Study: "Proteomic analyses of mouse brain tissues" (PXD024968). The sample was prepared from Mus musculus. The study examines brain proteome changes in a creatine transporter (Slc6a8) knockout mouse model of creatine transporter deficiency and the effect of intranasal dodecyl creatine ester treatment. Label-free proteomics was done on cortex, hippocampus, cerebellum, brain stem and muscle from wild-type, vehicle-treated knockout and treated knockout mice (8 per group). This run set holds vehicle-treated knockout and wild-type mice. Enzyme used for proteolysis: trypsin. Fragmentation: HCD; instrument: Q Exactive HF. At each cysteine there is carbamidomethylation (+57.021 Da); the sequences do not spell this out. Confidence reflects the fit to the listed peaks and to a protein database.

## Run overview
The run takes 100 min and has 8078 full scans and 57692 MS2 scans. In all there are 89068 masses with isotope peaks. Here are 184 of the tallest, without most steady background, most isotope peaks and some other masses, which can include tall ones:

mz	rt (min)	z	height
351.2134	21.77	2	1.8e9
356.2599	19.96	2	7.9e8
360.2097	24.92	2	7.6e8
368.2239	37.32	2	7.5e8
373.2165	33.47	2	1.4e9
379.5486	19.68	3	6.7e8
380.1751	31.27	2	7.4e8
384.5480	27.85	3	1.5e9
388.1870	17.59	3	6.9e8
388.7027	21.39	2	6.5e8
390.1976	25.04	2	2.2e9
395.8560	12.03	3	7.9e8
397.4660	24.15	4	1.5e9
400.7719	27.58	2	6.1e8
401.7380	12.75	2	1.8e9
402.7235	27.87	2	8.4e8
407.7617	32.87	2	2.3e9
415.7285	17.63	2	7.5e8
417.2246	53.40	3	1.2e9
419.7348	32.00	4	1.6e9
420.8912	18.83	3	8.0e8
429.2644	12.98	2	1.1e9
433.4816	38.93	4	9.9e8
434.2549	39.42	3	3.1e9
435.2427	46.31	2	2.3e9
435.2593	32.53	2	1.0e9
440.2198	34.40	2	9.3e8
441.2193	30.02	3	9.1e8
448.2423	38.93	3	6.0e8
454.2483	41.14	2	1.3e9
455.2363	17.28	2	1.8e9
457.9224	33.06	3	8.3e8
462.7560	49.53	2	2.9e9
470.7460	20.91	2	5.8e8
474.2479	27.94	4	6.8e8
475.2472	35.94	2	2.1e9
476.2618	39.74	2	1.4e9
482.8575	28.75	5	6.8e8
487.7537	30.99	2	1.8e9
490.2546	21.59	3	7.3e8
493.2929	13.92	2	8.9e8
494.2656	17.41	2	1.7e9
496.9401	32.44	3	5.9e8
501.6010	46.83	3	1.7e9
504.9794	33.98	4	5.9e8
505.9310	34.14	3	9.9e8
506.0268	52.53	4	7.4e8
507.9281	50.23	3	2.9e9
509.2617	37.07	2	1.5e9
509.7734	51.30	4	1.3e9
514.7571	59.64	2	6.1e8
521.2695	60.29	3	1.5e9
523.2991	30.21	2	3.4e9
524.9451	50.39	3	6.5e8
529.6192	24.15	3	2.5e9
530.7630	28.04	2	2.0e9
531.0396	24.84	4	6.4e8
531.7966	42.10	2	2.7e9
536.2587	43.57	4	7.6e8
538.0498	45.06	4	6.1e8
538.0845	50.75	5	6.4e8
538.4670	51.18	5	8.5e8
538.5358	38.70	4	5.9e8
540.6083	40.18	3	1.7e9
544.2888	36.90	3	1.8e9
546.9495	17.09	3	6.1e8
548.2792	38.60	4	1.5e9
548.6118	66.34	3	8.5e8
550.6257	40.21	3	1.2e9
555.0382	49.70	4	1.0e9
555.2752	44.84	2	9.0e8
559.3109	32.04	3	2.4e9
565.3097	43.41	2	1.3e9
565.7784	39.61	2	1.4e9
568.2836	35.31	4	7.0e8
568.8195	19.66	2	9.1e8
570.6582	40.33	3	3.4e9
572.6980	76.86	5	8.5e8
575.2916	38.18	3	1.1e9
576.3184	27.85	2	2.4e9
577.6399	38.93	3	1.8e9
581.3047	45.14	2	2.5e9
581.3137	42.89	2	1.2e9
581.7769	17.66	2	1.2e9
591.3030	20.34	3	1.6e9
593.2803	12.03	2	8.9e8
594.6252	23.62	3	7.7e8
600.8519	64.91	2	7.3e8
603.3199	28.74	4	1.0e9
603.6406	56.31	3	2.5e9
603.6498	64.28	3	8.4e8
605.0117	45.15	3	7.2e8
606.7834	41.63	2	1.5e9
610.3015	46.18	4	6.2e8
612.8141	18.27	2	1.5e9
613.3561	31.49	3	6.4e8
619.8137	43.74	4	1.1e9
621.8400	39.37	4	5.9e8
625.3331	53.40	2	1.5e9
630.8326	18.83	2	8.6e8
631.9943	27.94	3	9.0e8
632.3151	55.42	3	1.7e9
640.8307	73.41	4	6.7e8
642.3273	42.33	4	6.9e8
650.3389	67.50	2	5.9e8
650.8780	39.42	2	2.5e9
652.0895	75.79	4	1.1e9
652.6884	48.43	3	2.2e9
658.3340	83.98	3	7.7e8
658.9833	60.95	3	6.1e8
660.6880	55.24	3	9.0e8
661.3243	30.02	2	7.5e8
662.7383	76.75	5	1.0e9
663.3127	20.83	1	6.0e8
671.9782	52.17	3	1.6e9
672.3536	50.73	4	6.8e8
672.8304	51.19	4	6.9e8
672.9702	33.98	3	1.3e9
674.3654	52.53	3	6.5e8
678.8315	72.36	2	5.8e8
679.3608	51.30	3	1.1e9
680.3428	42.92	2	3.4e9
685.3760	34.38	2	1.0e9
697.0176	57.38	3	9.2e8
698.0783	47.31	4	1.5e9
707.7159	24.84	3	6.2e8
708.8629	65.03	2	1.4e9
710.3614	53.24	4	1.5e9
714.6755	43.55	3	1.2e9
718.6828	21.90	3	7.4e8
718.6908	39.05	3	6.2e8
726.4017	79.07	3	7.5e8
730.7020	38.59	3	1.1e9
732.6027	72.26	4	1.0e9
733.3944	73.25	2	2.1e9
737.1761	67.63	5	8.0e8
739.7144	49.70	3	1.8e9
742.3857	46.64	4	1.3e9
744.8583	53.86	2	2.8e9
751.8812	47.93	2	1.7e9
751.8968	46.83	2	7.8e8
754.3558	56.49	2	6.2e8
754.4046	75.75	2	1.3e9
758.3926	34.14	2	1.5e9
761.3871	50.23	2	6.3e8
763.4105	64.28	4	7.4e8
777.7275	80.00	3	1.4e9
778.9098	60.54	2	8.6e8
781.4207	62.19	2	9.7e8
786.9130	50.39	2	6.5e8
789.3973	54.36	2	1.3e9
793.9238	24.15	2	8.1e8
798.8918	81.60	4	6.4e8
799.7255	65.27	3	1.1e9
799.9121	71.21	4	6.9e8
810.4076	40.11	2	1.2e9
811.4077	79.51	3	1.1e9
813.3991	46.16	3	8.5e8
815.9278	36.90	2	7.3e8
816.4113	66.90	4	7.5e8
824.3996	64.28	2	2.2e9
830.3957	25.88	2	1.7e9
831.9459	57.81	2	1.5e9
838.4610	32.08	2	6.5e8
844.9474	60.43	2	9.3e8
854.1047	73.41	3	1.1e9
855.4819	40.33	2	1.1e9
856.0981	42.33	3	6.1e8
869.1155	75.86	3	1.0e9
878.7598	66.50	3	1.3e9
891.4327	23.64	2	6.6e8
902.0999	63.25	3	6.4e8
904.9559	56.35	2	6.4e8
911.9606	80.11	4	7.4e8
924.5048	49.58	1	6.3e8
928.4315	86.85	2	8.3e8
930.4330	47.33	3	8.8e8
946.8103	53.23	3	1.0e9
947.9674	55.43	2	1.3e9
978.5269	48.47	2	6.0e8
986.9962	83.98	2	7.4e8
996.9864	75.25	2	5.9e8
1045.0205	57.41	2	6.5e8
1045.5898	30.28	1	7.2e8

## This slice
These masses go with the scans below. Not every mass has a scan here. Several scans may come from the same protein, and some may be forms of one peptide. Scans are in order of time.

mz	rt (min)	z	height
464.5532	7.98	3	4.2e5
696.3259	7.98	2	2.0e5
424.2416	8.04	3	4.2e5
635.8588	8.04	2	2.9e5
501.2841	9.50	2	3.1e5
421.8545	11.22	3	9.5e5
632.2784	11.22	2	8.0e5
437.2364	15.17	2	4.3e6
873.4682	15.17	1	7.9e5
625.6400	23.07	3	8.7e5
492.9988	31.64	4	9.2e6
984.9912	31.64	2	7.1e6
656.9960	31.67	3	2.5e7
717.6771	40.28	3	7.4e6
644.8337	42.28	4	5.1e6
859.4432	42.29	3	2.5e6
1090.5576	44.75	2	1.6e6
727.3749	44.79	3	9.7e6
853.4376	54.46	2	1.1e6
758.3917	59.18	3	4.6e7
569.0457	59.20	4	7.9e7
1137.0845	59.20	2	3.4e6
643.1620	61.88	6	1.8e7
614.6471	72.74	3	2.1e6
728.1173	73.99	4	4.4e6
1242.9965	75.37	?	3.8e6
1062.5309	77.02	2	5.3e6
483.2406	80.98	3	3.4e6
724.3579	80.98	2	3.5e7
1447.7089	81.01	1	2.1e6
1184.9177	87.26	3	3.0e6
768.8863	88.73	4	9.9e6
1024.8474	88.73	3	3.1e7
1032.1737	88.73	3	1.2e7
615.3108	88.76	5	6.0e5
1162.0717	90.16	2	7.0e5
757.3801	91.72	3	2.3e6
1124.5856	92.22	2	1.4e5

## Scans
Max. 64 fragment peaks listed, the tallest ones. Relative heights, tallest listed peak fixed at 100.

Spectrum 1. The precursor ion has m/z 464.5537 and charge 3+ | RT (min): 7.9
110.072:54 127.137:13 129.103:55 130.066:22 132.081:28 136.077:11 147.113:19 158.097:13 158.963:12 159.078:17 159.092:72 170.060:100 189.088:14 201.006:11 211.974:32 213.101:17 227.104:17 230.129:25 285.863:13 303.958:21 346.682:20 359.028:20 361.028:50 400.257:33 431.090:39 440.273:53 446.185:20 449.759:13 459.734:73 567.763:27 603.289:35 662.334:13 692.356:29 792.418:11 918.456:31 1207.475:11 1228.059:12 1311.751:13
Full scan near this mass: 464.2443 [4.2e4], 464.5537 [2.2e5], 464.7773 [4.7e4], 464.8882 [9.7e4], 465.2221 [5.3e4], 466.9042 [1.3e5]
Best hit: WASEPEHDHRK
Probability: 99%
Assignments: 110.072 is H immonium, 129.103 is y1-18, 147.113 is y1, 159.078 is internal-AS, 159.092 is W immonium, 227.104 is internal-EP, 230.129 is a2, 346.682 is y5(2+), 440.273 is y3, 459.734 is y7(2+), 567.763 is y9(2+), 603.289 is y10(2+), 692.356 is y5, 918.456 is y7

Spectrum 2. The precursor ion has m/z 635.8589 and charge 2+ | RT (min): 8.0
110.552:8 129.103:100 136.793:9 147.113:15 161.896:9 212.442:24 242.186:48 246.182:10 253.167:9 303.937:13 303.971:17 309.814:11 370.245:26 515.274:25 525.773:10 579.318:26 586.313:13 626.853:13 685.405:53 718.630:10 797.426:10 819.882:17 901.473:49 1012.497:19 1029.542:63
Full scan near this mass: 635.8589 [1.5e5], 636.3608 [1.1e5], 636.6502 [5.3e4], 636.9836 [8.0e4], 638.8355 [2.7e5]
Best hit: LKQSEPGREVK
Probability: 99%
Assignments: 129.103 is y1-18, 147.113 is y1, 242.186 is b2, 246.182 is y2, 370.245 is b3, 515.274 is y9(2+), 579.318 is y10(2+), 586.313 is b5, 626.853 is precursor-18(2+), 685.405 is y6, 797.426 is y7-17, 901.473 is y8, 1012.497 is y9-17, 1029.542 is y9

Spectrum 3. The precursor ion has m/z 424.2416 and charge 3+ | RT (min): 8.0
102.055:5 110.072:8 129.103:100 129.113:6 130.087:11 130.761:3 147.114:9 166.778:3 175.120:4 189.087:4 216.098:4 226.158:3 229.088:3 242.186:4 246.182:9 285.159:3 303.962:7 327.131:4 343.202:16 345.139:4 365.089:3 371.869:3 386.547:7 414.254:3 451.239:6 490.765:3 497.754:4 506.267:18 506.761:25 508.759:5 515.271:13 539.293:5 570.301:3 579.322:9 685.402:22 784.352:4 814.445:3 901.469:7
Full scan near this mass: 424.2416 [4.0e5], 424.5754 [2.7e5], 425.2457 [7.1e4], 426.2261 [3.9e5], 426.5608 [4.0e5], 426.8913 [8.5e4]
Same neutral mass as scan 2, at another charge and at about the same time. The peaks in common include that scan's b2, y1, y2, y6, y8, y9(2+) and y10(2+).
Best hit: LKQSEPGREVK
Probability: 99%
Assignments: 102.055 is E immonium, 129.103 is y1-18, 129.113 is R immonium, 130.087 is y1-17, 147.114 is y1, 216.098 is internal-QS, 242.186 is b2, 246.182 is y2, 327.131 is internal-QSE-18, 343.202 is y6(2+), 345.139 is internal-QSE, 386.547 is y10(3+), 451.239 is y8(2+), 506.267 is y9-18(2+), 506.761 is y9-17(2+), 515.271 is y9(2+), 539.293 is internal-PGREV, 579.322 is y10(2+), 685.402 is y6, 814.445 is y7, 901.469 is y8

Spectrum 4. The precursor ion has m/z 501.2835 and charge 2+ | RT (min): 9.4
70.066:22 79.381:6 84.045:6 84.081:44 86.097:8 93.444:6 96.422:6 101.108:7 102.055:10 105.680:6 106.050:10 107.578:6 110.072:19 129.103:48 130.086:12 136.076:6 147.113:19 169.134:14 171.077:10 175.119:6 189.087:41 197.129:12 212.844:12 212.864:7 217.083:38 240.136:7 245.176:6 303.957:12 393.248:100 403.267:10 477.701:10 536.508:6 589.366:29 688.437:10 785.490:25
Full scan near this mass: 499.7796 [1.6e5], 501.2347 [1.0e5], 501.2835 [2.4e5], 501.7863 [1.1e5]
Best hit: SEPVSVQKK
Probability: 99%
Assignments: 70.066 is P immonium, 84.045 is E-18 immonium, 84.081 is K-17 immonium, 101.108 is K immonium, 102.055 is E immonium, 129.103 is y1-18, 130.086 is y1-17, 147.113 is y1, 169.134 is internal-PV-28, 189.087 is a2, 197.129 is internal-PV, 217.083 is b2, 393.248 is y7(2+), 403.267 is y3, 589.366 is y5, 688.437 is y6, 785.490 is y7

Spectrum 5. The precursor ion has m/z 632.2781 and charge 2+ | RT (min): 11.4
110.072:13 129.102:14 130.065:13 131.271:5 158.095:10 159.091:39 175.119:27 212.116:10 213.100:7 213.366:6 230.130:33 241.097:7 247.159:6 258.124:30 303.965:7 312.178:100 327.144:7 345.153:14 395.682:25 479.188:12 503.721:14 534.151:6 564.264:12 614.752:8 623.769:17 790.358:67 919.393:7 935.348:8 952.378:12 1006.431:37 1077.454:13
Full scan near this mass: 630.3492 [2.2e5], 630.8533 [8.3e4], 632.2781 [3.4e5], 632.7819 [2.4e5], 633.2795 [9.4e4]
Compared with scan 1, the neutral mass is about 128.10 Da lighter. Moved by the same mass, divided by the ion's charge: that scan's y3 to 312.178 (y2 here), y5 to 564.264 (y4 here), y7 to 790.358 (y6 here), y7(2+) to 395.682 (y6(2+) here), y9(2+) to 503.721 (y8(2+) here).
Best hit: WASEPEHDHR
Probability: 99%
Assignments: 110.072 is H immonium, 158.095 is y1-17, 159.091 is W immonium, 175.119 is y1, 230.130 is a2, 258.124 is b2, 312.178 is y2, 327.144 is b3-18, 345.153 is b3, 395.682 is y6(2+), 479.188 is internal-PEHD, 503.721 is y8(2+), 564.264 is y4, 623.769 is precursor-17(2+), 790.358 is y6, 919.393 is y7, 952.378 is b8, 1006.431 is y8

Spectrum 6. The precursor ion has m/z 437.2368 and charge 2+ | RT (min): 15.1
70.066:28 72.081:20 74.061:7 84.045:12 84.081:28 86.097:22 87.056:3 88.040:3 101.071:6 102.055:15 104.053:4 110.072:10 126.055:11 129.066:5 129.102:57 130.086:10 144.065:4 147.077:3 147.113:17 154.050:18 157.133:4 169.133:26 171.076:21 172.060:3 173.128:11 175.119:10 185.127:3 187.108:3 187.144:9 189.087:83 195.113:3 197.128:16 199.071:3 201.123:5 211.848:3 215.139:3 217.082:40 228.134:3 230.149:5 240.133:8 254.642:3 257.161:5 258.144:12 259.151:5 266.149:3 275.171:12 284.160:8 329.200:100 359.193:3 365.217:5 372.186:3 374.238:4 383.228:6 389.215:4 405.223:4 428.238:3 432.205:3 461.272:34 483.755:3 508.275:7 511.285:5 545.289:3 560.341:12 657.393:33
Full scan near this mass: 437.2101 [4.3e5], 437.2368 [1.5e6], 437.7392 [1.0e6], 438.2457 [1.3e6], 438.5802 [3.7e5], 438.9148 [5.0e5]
Relative to scan 4, the neutral mass is about 128.09 Da lighter. The peaks in common include that scan's b2 and y1. Moved by the same mass, divided by the ion's charge: that scan's y3 to 275.171 (y2 here), y5 to 461.272 (y4 here), y6 to 560.341 (y5 here), y7 to 657.393 (y6 here), y7(2+) to 329.200 (y6(2+) here).
Best hit: SEPVSVQK
Probability: 99%
Assignments: 70.066 is P immonium, 72.081 is V immonium, 84.045 is E-18 immonium, 84.081 is K-17 immonium, 101.071 is Q immonium, 102.055 is E immonium, 129.102 is y1-18, 130.086 is y1-17, 147.113 is y1, 169.133 is internal-PV-28, 187.108 is internal-VS, 189.087 is a2, 197.128 is internal-PV, 199.071 is b2-18, 217.082 is b2, 228.134 is internal-VQ, 257.161 is y2-18, 258.144 is y2-17, 266.149 is internal-PVS-18, 275.171 is y2, 284.160 is internal-PVS, 329.200 is y6(2+), 374.238 is y3, 383.228 is internal-PVSV, 461.272 is y4, 511.285 is internal-PVSVQ, 560.341 is y5, 657.393 is y6

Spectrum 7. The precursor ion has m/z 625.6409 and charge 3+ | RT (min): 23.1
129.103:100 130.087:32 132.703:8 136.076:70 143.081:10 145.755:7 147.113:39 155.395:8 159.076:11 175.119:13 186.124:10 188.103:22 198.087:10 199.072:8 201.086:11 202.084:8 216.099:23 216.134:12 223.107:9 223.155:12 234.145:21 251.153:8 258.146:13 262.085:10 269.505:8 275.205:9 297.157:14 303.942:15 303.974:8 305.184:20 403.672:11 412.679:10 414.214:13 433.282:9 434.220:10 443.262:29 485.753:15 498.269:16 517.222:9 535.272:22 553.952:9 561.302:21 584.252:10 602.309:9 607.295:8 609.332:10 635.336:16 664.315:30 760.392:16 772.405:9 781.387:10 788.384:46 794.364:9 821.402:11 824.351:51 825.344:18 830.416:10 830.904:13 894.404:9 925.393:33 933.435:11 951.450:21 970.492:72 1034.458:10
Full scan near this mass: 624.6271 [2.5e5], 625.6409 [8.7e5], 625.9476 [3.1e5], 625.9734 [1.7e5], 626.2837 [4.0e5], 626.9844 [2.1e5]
Best hit: NTEFYHIPTHSDASKK
Probability: 99%
Assignments: 129.103 is y1-18, 130.087 is y1-17, 136.076 is Y immonium, 147.113 is y1, 188.103 is a2, 198.087 is b2-18, 199.072 is b2-17, 216.099 is b2, 275.205 is y2, 414.214 is internal-YHI, 433.282 is y4, 485.753 is y9(2+), 602.309 is y11-17(2+), 635.336 is y6, 664.315 is b11(2+), 772.405 is y7, 821.402 is y14-18(2+), 830.416 is y14(2+), 970.492 is y9

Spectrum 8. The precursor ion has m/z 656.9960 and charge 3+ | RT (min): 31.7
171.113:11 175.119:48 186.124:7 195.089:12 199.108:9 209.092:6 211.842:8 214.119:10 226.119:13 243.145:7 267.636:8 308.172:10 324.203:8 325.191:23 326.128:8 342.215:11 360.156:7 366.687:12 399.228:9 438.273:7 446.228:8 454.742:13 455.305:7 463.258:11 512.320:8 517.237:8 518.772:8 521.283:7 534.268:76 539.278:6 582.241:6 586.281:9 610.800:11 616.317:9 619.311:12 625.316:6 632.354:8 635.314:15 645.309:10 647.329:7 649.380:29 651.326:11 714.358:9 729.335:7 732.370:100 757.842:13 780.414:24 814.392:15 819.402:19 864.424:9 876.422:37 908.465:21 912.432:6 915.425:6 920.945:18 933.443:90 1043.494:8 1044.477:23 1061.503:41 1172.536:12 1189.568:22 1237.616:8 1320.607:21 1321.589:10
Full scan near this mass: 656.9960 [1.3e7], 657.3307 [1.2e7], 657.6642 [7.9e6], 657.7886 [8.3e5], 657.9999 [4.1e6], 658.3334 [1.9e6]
Best hit: KNVLGHMQQGGSPTPFDR
Probability: 99%
Assignments: 171.113 is internal-LG, 175.119 is y1, 186.124 is internal-NV-28, 195.089 is internal-GH, 199.108 is internal-PT, 214.119 is internal-NV, 226.119 is b2-17, 243.145 is b2, 267.636 is y4(2+), 308.172 is internal-LGH, 324.203 is b3-18, 325.191 is b6(2+), 326.128 is internal-GHM, 342.215 is b3, 360.156 is internal-PFD, 366.687 is y6(2+), 438.273 is b4-17, 446.228 is b8-17(2+), 454.742 is b8(2+), 455.305 is b4, 512.320 is b5, 517.237 is y4-17, 518.772 is b9(2+), 534.268 is y4, 586.281 is y11-18(2+), 610.800 is b12-17(2+), 619.311 is b12(2+), 632.354 is b6-17, 635.314 is y5, 649.380 is b6, 651.326 is precursor-17(3+), 714.358 is y6-18, 729.335 is y13(2+), 732.370 is y6, 757.842 is y14(2+), 780.414 is b7, 814.392 is y15(2+), 819.402 is y7, 876.422 is y8, 912.432 is y17-17(2+), 915.425 is y9-18, 920.945 is y17(2+), 933.443 is y9, 1043.494 is y10-18, 1044.477 is y10-17, 1061.503 is y10, 1172.536 is y11-17, 1189.568 is y11, 1237.616 is b12, 1320.607 is y12

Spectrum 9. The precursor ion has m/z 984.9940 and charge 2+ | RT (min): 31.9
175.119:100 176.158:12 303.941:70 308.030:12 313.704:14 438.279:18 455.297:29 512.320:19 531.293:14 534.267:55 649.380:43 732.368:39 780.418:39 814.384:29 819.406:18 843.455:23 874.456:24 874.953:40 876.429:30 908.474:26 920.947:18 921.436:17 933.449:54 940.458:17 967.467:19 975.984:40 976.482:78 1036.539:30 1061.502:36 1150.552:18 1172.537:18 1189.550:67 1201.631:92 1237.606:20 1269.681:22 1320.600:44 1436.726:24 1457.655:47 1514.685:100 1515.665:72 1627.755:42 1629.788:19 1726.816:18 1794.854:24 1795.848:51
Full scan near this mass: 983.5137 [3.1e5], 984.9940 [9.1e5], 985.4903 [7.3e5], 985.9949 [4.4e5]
The same neutral mass as scan 8, at another charge and at about the same time. Recurring here: scan 8's y7, y8, y9, y10, y11, y12, y15(2+) and y17(2+).
Best hit: KNVLGHMQQGGSPTPFDR
Probability: 99%
Assignments: 175.119 is y1, 438.279 is b4-17, 455.297 is b4, 512.320 is b5, 534.267 is y4, 649.380 is b6, 732.368 is y6, 780.418 is b7, 814.384 is y15(2+), 819.406 is y7, 876.429 is y8, 908.474 is b8, 920.947 is y17(2+), 933.449 is y9, 975.984 is precursor-18(2+), 976.482 is precursor-17(2+), 1036.539 is b9, 1061.502 is y10, 1172.537 is y11-17, 1189.550 is y11, 1237.606 is b12, 1320.600 is y12, 1457.655 is y13, 1514.685 is y14, 1627.755 is y15, 1726.816 is y16, 1794.854 is b17, 1795.848 is b17 iso1

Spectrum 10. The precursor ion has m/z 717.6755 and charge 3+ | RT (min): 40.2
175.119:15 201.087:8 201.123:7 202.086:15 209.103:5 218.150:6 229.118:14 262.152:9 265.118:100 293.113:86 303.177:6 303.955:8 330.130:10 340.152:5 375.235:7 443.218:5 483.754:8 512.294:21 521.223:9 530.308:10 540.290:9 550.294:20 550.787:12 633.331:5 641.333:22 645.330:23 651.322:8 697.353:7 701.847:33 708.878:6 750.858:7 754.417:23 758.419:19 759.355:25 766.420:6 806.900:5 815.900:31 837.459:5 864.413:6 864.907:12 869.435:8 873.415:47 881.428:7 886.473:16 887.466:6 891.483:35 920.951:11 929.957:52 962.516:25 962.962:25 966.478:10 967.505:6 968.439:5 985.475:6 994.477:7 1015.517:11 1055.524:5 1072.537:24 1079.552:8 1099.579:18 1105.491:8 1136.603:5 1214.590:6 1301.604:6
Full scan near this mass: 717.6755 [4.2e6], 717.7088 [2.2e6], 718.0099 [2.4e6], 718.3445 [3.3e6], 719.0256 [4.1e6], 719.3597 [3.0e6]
Best hit: YEIDLDTSDHAHLEHISR
Probability: 99%
Assignments: 175.119 is y1, 201.123 is internal-IS, 209.103 is internal-HA, 229.118 is internal-ID, 262.152 is y2, 265.118 is a2, 293.113 is b2, 375.235 is y3, 512.294 is y4, 521.223 is b4, 550.294 is y9(2+), 641.333 is y5, 651.322 is y11(2+), 701.847 is y12(2+), 754.417 is y6, 759.355 is y13(2+), 806.900 is y14-18(2+), 815.900 is y14(2+), 864.413 is y15-18(2+), 864.907 is y15-17(2+), 873.415 is y15(2+), 891.483 is y7, 920.951 is y16-18(2+), 929.957 is y16(2+), 962.516 is y8, 985.475 is y17-18(2+), 994.477 is y17(2+), 1099.579 is y9
Likely also present: KKHADSVAELGEQIDNLQR (3+), giving 303.177 is y2, 530.308 is y4, 645.330 is y5, 758.419 is y6, 766.420 is b7, 837.459 is b8, 886.473 is y7, 1015.517 is y8, 1072.537 is y9, 1136.603 is b11

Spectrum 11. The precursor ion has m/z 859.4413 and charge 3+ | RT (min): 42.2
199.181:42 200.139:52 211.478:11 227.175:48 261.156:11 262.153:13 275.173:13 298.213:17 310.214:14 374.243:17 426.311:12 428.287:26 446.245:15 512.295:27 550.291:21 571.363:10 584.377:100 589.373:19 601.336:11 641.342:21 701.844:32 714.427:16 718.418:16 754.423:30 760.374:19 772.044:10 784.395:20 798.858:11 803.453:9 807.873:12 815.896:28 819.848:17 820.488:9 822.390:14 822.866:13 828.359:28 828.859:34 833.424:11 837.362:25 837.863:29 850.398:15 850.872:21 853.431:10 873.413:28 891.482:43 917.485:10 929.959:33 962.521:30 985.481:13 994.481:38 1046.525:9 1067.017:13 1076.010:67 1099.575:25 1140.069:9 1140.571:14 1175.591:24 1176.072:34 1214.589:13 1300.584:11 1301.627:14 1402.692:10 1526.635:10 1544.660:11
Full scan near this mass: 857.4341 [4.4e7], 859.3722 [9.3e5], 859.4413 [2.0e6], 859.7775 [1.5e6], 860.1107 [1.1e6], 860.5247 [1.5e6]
Relative to scan 10, the neutral mass is about 425.30 Da heavier. Recurring here: that scan's y8, y9, y9(2+), y12(2+), y14(2+), y15(2+), y16(2+) and y17(2+). Shifted by that mass: that scan's b2 to 718.418 (b6 here).
Best hit: ILAKYEIDLDTSDHAHLEHISR
Probability: 99%
Assignments: 199.181 is a2, 200.139 is internal-AK, 227.175 is b2, 262.153 is y2, 298.213 is b3, 426.311 is b4, 446.245 is y7(2+), 512.295 is y4, 550.291 is y9(2+), 571.363 is b5-18, 589.373 is b5, 641.342 is y5, 701.844 is y12(2+), 718.418 is b6, 754.423 is y6, 760.374 is y19(3+), 815.896 is y14(2+), 853.431 is precursor-18(3+), 873.413 is y15(2+), 891.482 is y7, 929.959 is y16(2+), 962.521 is y8, 985.481 is y17-18(2+), 994.481 is y17(2+), 1067.017 is y18-18(2+), 1076.010 is y18(2+), 1099.575 is y9, 1140.069 is y19(2+), 1140.571 is y19(2+) iso1, 1175.591 is y20(2+), 1214.589 is y10, 1301.627 is y11, 1402.692 is y12

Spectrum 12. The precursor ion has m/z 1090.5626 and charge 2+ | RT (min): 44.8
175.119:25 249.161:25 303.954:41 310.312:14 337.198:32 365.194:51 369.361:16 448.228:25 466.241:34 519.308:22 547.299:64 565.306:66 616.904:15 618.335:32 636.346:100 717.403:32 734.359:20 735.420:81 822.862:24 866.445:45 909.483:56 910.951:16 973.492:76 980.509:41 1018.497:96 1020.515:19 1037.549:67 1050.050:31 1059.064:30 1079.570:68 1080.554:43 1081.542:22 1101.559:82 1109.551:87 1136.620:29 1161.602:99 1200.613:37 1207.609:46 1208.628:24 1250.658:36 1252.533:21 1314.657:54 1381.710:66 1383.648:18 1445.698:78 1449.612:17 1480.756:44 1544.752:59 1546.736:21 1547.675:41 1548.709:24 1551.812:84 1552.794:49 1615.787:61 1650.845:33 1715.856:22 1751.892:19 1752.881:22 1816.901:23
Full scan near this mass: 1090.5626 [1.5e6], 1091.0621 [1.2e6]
Best hit: GGLHTVAVMNVGAPAAGM[+15.9949]NAAVR
Probability: 99%
Assignments: 175.119 is y1, 337.198 is a4, 365.194 is b4, 448.228 is b5-18, 466.241 is b5, 547.299 is b6-18, 565.306 is b6, 618.335 is b7-18, 636.346 is b7, 717.403 is b8-18, 734.359 is y7, 735.420 is b8, 866.445 is b9, 909.483 is y10-64, 973.492 is y10, 980.509 is b10, 1037.549 is y12-64, 1079.570 is b11, 1081.542 is precursor-18(2+), 1101.559 is y12, 1136.620 is y13-64, 1200.613 is y13, 1207.609 is b13, 1250.658 is y14-64, 1314.657 is y14, 1445.698 is y15, 1544.752 is y16, 1551.812 is y17-64, 1615.787 is y17

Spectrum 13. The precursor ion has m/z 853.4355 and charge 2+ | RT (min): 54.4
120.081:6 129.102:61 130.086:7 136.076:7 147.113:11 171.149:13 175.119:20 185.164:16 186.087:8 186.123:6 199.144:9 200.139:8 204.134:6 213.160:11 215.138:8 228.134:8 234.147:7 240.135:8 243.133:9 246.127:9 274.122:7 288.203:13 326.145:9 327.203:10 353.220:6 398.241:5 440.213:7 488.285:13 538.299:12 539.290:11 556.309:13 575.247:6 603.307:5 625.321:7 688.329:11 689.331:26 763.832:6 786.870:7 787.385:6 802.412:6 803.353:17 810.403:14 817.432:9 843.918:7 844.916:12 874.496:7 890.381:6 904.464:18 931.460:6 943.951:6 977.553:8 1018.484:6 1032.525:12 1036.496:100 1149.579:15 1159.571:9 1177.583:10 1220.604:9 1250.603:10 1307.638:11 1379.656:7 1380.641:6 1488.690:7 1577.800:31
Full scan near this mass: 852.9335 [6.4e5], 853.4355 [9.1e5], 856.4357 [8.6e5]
Best hit: QDVGKFVELPGAEMGK picked at isotope +1
Probability: 85%
Assignments: 120.081 is F immonium, 129.102 is y1-18, 130.086 is y1-17, 147.113 is y1, 186.123 is y2-18, 204.134 is y2, 575.247 is y6-17, 689.331 is y7, 802.412 is y8, 843.918 is precursor-18(2+), 931.460 is y9, 1159.571 is y11-18, 1177.583 is y11

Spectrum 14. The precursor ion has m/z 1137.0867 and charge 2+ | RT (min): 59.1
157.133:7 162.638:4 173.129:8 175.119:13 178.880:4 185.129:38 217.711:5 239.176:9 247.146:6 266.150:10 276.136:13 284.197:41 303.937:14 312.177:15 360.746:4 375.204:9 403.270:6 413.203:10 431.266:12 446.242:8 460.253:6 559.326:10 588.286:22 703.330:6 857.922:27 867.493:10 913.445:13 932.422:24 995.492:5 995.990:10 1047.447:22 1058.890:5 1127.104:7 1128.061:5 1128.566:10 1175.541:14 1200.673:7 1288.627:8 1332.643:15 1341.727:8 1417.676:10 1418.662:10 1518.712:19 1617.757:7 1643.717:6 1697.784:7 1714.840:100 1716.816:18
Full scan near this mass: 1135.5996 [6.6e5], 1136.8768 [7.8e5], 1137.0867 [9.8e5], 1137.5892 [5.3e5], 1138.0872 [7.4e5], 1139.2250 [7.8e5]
Best hit: ALVFQPVTELKDQTDFEHR
Probability: 99%
Assignments: 157.133 is a2, 175.119 is y1, 185.129 is b2, 247.146 is internal-VF, 276.136 is internal-FQ, 284.197 is b3, 312.177 is y2, 375.204 is internal-VFQ, 403.270 is a4, 431.266 is b4, 559.326 is b5, 588.286 is y4, 857.922 is y14(2+), 913.445 is y15-17(2+), 932.422 is y7, 995.492 is y16(2+), 995.990 is y16(2+) iso1, 1047.447 is y8, 1128.061 is precursor-18(2+), 1128.566 is precursor-17(2+), 1175.541 is y9, 1288.627 is y10, 1341.727 is b12, 1417.676 is y11, 1518.712 is y12, 1617.757 is y13, 1697.784 is y14-17, 1714.840 is y14

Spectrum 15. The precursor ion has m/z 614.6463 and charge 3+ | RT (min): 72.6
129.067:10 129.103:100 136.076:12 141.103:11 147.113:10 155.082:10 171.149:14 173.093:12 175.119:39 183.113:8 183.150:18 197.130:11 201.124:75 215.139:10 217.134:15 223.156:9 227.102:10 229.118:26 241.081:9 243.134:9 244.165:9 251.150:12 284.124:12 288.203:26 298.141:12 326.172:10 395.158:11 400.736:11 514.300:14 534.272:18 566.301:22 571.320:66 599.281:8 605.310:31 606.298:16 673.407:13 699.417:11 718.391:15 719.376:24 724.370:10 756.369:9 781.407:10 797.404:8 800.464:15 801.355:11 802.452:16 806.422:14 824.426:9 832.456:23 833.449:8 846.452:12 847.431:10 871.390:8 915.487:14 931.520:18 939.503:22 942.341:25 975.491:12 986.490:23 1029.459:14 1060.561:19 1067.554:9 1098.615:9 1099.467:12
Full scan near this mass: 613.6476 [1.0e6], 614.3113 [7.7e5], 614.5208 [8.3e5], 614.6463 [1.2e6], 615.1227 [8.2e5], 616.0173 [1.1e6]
Best hit: no reliable match

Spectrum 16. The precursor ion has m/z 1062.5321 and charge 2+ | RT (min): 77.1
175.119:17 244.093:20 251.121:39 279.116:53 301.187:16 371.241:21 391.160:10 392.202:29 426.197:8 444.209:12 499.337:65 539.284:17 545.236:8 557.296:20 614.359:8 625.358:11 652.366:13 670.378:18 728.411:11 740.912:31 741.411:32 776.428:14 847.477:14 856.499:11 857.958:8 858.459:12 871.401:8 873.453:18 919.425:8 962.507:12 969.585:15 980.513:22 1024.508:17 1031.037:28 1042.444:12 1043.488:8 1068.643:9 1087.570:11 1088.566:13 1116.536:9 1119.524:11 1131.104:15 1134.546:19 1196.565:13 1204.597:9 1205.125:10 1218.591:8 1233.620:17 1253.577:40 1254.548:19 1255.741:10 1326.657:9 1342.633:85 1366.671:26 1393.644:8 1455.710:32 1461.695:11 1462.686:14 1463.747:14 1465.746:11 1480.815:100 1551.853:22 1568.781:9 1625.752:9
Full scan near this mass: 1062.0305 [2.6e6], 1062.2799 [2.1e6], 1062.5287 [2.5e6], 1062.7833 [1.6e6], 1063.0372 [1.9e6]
Best hit: GITNLCVIGGDGSLTGADTFR
Probability: 80%
Assignments: 175.119 is y1, 1024.508 is y10, 1196.565 is y12, 1253.577 is y13, 1366.671 is y14, 1465.746 is y15, 1568.781 is b17-18, 1625.752 is y16

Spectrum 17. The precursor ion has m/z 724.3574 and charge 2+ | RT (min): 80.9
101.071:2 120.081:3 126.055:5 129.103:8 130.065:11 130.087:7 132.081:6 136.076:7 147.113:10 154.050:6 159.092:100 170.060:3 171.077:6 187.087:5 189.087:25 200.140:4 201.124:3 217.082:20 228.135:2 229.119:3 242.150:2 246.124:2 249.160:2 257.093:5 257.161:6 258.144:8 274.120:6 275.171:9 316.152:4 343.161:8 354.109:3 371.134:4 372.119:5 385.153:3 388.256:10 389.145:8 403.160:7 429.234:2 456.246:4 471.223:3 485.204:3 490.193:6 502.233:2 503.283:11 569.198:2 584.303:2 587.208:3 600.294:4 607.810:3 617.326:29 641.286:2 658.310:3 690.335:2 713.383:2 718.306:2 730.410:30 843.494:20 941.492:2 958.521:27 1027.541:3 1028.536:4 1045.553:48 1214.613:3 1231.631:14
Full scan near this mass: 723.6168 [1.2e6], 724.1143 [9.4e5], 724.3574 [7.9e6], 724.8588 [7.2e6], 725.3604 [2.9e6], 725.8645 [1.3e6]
Best hit: SEWSDLLNDLQK
Probability: 99%
Assignments: 101.071 is Q immonium, 129.103 is y1-18, 130.087 is y1-17, 147.113 is y1, 159.092 is W immonium, 189.087 is a2, 200.140 is internal-LN-28, 201.124 is internal-DL-28, 217.082 is b2, 228.135 is internal-LN, 229.119 is internal-DL, 242.150 is internal-LQ, 246.124 is internal-WS-28, 257.161 is y2-18, 258.144 is y2-17, 274.120 is internal-WS, 275.171 is y2, 316.152 is internal-SDL, 343.161 is internal-LND, 371.134 is internal-WSD-18, 385.153 is b3-18, 388.256 is y3, 389.145 is internal-WSD, 403.160 is b3, 429.234 is internal-SDLL, 456.246 is internal-DLLN, 471.223 is internal-NDLQ, 490.193 is b4, 502.233 is internal-WSDL, 503.283 is y4, 587.208 is b5-18, 600.294 is y5-17, 607.810 is y10-17(2+), 617.326 is y5, 713.383 is y6-17, 718.306 is b6, 730.410 is y6, 843.494 is y7, 941.492 is y8-17, 958.521 is y8, 1027.541 is y9-18, 1028.536 is y9-17, 1045.553 is y9, 1214.613 is y10-17, 1231.631 is y10

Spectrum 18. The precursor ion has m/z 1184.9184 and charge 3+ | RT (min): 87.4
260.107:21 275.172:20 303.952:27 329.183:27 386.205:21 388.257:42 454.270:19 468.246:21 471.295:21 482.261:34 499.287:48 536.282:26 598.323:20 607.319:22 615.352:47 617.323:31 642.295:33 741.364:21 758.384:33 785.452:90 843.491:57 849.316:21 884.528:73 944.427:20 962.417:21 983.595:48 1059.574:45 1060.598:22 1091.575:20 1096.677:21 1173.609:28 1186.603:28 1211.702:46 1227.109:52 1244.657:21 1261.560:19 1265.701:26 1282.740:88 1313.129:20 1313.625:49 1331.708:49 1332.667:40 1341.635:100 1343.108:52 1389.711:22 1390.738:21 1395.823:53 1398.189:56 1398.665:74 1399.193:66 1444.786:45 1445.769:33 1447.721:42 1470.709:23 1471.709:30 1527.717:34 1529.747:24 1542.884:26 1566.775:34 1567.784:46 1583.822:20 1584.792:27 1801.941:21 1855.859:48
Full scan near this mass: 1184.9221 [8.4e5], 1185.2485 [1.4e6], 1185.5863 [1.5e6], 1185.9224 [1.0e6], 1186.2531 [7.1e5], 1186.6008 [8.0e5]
Relative to scan 17, the neutral mass is about 2105.03 Da heavier. The peaks in common include that scan's y2, y3, y5 and y7.
Best hit: GITNLCVIGGDGSLTGADTFRSEWSDLLNDLQK
Probability: 90%
Assignments: 275.172 is y2, 329.183 is internal-ITN, 386.205 is b4, 388.257 is y3, 471.295 is a5, 482.261 is b5-17, 499.287 is b5, 607.319 is y10-18(2+), 617.323 is y5, 642.295 is b6-17, 741.364 is b7-17, 758.384 is b7, 843.491 is y7, 1227.109 is y22(2+), 1313.129 is y24(2+), 1313.625 is y24(2+) iso1, 1341.635 is y25(2+), 1398.189 is y26(2+), 1447.721 is y12, 1527.717 is y28(2+)

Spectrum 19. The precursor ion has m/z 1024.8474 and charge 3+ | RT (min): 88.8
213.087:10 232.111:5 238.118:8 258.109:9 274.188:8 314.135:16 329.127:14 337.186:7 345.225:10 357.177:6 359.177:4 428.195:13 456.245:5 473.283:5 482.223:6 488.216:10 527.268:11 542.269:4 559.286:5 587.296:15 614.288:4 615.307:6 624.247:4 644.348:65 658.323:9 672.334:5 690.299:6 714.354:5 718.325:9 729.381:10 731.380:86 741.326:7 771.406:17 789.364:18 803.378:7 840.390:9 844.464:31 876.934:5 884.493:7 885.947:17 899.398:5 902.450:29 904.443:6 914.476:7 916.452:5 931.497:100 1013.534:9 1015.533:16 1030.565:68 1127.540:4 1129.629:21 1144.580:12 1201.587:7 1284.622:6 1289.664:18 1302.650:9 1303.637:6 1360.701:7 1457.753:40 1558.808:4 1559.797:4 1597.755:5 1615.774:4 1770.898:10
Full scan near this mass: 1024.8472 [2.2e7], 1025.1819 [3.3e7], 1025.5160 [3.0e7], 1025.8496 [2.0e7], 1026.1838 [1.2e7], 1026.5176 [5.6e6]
Best hit: MGVEAVMALLEGTPDTPACVVSLSGNQAVR
Probability: 99%
Assignments: 213.087 is internal-PD, 274.188 is y2, 314.135 is internal-TPD, 329.127 is internal-PAC, 345.225 is y3, 357.177 is internal-GVEA, 359.177 is internal-CVV, 428.195 is internal-PACV, 473.283 is y4, 482.223 is internal-PDTPA, 488.216 is b5, 527.268 is internal-PACVV, 644.348 is y6, 714.354 is y7-17, 718.325 is b7, 729.381 is y14(2+), 731.380 is y7, 789.364 is b8, 844.464 is y8, 876.934 is y17-18(2+), 885.947 is y17(2+), 902.450 is b9, 914.476 is y9-17, 931.497 is y9, 1013.534 is y10-17, 1015.533 is b10, 1030.565 is y10, 1129.629 is y11, 1144.580 is b11, 1201.587 is b12, 1289.664 is y12, 1302.650 is b13, 1360.701 is y13, 1457.753 is y14, 1558.808 is y15, 1597.755 is b16-18, 1615.774 is b16

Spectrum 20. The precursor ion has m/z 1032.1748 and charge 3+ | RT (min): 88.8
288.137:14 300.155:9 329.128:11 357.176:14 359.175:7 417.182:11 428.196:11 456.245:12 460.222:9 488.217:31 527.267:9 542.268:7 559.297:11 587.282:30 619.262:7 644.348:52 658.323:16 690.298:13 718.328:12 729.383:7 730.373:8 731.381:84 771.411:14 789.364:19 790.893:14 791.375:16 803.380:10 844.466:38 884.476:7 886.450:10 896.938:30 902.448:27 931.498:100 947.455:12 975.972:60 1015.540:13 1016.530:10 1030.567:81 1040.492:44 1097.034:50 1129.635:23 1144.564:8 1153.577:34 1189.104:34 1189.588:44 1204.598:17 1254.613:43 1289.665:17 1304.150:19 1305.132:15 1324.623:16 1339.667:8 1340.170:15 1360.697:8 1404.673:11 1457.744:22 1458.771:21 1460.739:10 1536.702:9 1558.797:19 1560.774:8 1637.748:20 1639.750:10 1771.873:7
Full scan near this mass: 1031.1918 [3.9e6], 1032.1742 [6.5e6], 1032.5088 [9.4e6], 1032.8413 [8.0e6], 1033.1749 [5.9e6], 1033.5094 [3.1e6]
Against scan 19, this peptide measures about 21.98 Da heavier. Recurring here: that scan's y9, y10, y11, y12, y13, y14, y14(2+) and y15. Shifted by that mass, divided by the ion's charge: scan 19's b16 to 1637.748, y17(2+) to 896.938.
Best hit: MGVEAVMALLEGTPDTPACVVSLSGNQAVR plus a sodium ion in place of a proton (+21.982 Da), site not determined
Probability: 90%
Assignments: 288.137 is b3, 300.155 is internal-VEA, 329.128 is internal-PAC, 357.176 is internal-GVEA, 359.175 is internal-CVV, 417.182 is b4, 428.196 is internal-PACV, 460.222 is a5, 488.217 is b5, 527.267 is internal-PACVV, 587.282 is b6, 644.348 is y6, 718.328 is b7, 729.383 is y14(2+), 731.381 is y7, 789.364 is b8, 844.466 is y8, 896.938 is y17(2+), 902.448 is b9, 931.498 is y9, 947.455 is y18(2+), 975.972 is y19(2+), 1015.540 is b10, 1030.567 is y10, 1040.492 is y20(2+), 1097.034 is y21(2+), 1129.635 is y11, 1144.564 is b11, 1153.577 is y22(2+), 1189.104 is y23(2+), 1254.613 is y24(2+), 1289.665 is y12, 1304.150 is y25(2+), 1339.667 is y26(2+), 1340.170 is y26(2+) iso1, 1360.697 is y13, 1457.744 is y14, 1536.702 is b15, 1558.797 is y15, 1637.748 is b16

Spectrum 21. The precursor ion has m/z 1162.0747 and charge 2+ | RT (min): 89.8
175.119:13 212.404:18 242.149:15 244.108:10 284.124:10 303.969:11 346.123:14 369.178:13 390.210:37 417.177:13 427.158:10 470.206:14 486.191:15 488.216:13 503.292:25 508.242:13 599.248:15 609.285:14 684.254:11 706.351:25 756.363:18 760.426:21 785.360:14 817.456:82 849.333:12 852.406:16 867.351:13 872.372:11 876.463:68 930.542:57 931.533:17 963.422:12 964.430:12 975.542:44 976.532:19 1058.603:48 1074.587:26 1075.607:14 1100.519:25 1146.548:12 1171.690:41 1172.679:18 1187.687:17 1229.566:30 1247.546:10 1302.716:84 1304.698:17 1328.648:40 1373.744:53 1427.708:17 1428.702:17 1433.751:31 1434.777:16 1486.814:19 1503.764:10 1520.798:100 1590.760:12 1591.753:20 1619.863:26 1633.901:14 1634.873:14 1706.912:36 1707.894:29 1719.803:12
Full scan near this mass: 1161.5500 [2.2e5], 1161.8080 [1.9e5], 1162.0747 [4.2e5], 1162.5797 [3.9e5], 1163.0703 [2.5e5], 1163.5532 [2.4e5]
Best hit: EATWESVSMMLQLGGTVIGSAR
Probability: 99%
Assignments: 175.119 is y1, 242.149 is internal-LQ, 284.124 is b3-18, 390.210 is y4, 417.177 is internal-TWE, 470.206 is b4-18, 488.216 is b4, 503.292 is y5, 599.248 is b5-18, 760.426 is y8, 785.360 is b7-18, 817.456 is y9, 872.372 is b8-18, 930.542 is y10, 1058.603 is y11, 1171.690 is y12, 1247.546 is b11-18, 1302.716 is y13, 1433.751 is y14, 1503.764 is y15-17, 1520.798 is y15, 1619.863 is y16, 1706.912 is y17

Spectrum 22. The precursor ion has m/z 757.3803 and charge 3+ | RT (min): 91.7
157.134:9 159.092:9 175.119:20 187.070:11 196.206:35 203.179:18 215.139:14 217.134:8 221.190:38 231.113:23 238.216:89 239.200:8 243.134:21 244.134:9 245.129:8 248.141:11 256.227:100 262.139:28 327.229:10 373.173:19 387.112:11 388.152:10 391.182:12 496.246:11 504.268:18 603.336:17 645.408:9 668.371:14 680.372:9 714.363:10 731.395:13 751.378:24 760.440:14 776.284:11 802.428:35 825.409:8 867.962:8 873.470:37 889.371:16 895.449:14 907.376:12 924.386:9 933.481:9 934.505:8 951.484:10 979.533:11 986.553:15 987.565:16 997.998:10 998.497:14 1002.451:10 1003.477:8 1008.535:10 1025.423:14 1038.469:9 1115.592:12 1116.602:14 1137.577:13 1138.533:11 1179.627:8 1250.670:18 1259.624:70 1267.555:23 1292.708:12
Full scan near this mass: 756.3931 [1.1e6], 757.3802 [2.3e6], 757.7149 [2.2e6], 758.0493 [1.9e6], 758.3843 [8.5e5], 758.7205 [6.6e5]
Best hit: QFEMEELILELAAQVLEDK plus a sodium ion in place of a proton (+21.982 Da), site not determined
Probability: 90%
Assignments: 248.141 is a2, 262.139 is y2, 373.173 is y3-18, 388.152 is b3-17, 391.182 is y3, 504.268 is y4, 603.336 is y5, 714.363 is y6-17, 731.395 is y6, 751.378 is precursor-18(3+), 776.284 is b6-18, 802.428 is y7, 867.962 is y15(2+), 873.470 is y8, 889.371 is b7-18, 933.481 is y16(2+), 986.553 is y9, 997.998 is y17(2+), 998.497 is y17(2+) iso1, 1002.451 is b8-18, 1137.577 is y10, 1250.670 is y11, 1267.555 is b10-17

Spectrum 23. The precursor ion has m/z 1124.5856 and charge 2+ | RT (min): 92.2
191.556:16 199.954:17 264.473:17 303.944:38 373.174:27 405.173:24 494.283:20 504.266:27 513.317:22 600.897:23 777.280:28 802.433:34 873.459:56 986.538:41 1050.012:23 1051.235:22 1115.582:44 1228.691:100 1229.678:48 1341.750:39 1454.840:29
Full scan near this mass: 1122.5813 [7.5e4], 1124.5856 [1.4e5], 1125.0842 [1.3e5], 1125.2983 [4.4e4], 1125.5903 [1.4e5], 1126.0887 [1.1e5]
Compared with scan 22, the neutral mass is about 21.96 Da lighter. The peaks in common include scan 22's y4, y7, y8 and y9. Shifted by that mass: that scan's y11 to 1228.691.
Best hit: QFEMEELILELAAQVLEDK
Probability: 90%
Assignments: 373.174 is y3-18, 405.173 is b3, 504.266 is y4, 777.280 is b6-17, 802.433 is y7, 873.459 is y8, 986.538 is y9, 1115.582 is y10, 1228.691 is y11, 1341.750 is y12, 1454.840 is y13

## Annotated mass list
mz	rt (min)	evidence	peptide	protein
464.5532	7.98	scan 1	WASEPEHDHRK	Cyc1
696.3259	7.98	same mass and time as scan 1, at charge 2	WASEPEHDHRK	Cyc1
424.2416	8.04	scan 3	LKQSEPGREVK	Tars3
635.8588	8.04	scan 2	LKQSEPGREVK	Tars3
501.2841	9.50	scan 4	SEPVSVQKK	Pdlim5
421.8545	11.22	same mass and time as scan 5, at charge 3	WASEPEHDHR	Cyc1
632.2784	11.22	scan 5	WASEPEHDHR	Cyc1
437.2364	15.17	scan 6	SEPVSVQK	Pdlim5
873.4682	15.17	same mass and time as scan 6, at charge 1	SEPVSVQK	Pdlim5
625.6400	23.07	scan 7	NTEFYHIPTHSDASKK	Pdlim5
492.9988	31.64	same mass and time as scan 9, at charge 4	KNVLGHMQQGGSPTPFDR	Pfkm
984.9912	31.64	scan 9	KNVLGHMQQGGSPTPFDR	Pfkm
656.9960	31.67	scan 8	KNVLGHMQQGGSPTPFDR	Pfkm
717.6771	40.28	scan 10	YEIDLDTSDHAHLEHISR	Pfkm
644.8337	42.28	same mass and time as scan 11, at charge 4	ILAKYEIDLDTSDHAHLEHISR	Pfkm
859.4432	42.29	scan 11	ILAKYEIDLDTSDHAHLEHISR	Pfkm
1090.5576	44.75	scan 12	GGLHTVAVMNVGAPAAGM[+15.9949]NAAVR	Pfkm
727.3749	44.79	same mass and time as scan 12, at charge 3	GGLHTVAVMNVGAPAAGM[+15.9949]NAAVR	Pfkm
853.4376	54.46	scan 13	QDVGKFVELPGAEMGK picked at isotope +1	Eprs1
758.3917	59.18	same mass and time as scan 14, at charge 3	ALVFQPVTELKDQTDFEHR	Pfkm
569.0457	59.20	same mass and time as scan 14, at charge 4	ALVFQPVTELKDQTDFEHR	Pfkm
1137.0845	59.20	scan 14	ALVFQPVTELKDQTDFEHR	Pfkm
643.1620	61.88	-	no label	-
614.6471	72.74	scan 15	no label	-
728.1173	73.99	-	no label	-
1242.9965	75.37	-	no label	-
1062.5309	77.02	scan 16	GITNLCVIGGDGSLTGADTFR (uncertain)	Pfkm, if the peptide is right
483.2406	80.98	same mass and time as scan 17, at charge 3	SEWSDLLNDLQK	Pfkm
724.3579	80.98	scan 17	SEWSDLLNDLQK	Pfkm
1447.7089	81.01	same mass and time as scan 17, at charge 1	SEWSDLLNDLQK	Pfkm
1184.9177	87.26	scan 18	GITNLCVIGGDGSLTGADTFRSEWSDLLNDLQK	Pfkm
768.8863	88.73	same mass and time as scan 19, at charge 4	MGVEAVMALLEGTPDTPACVVSLSGNQAVR	Pfkm
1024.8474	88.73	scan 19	MGVEAVMALLEGTPDTPACVVSLSGNQAVR	Pfkm
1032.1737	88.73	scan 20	MGVEAVMALLEGTPDTPACVVSLSGNQAVR plus a sodium ion in place of a proton (+21.982 Da), site not determined	Pfkm
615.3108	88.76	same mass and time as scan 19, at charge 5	MGVEAVMALLEGTPDTPACVVSLSGNQAVR	Pfkm
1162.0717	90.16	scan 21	EATWESVSMMLQLGGTVIGSAR	Pfkm
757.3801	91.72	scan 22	QFEMEELILELAAQVLEDK and a sodium ion in place of a proton (+21.982 Da), position not fixed by the fragments	Casq1
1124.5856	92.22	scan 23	QFEMEELILELAAQVLEDK	Casq1

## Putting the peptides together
- Scans 1 and 5: 2 peptides of Cytochrome c1, heme protein, mitochondrial (Cyc1, Q9D0M3). These scans cover residues 276-286 of its 325 residues.
- Scans 4, 6 and 7: 3 peptides of PDZ and LIM domain 5 (Pdlim5, Q9CRA2). These scans cover residues 90-98 and 124-139 of its 214 residues.
- Scans 8, 9, 10, 11, 12, 14, 17, 18, 19, 20 and 21: 9 peptides of ATP-dependent 6-phosphofructokinase, muscle type (Pfkm, P47857). These scans cover residues 67-88, 109-141, 316-345, 398-420, 656-673, 717-735 and 751-772 of its 780 residues. Scan 16 may belong here too.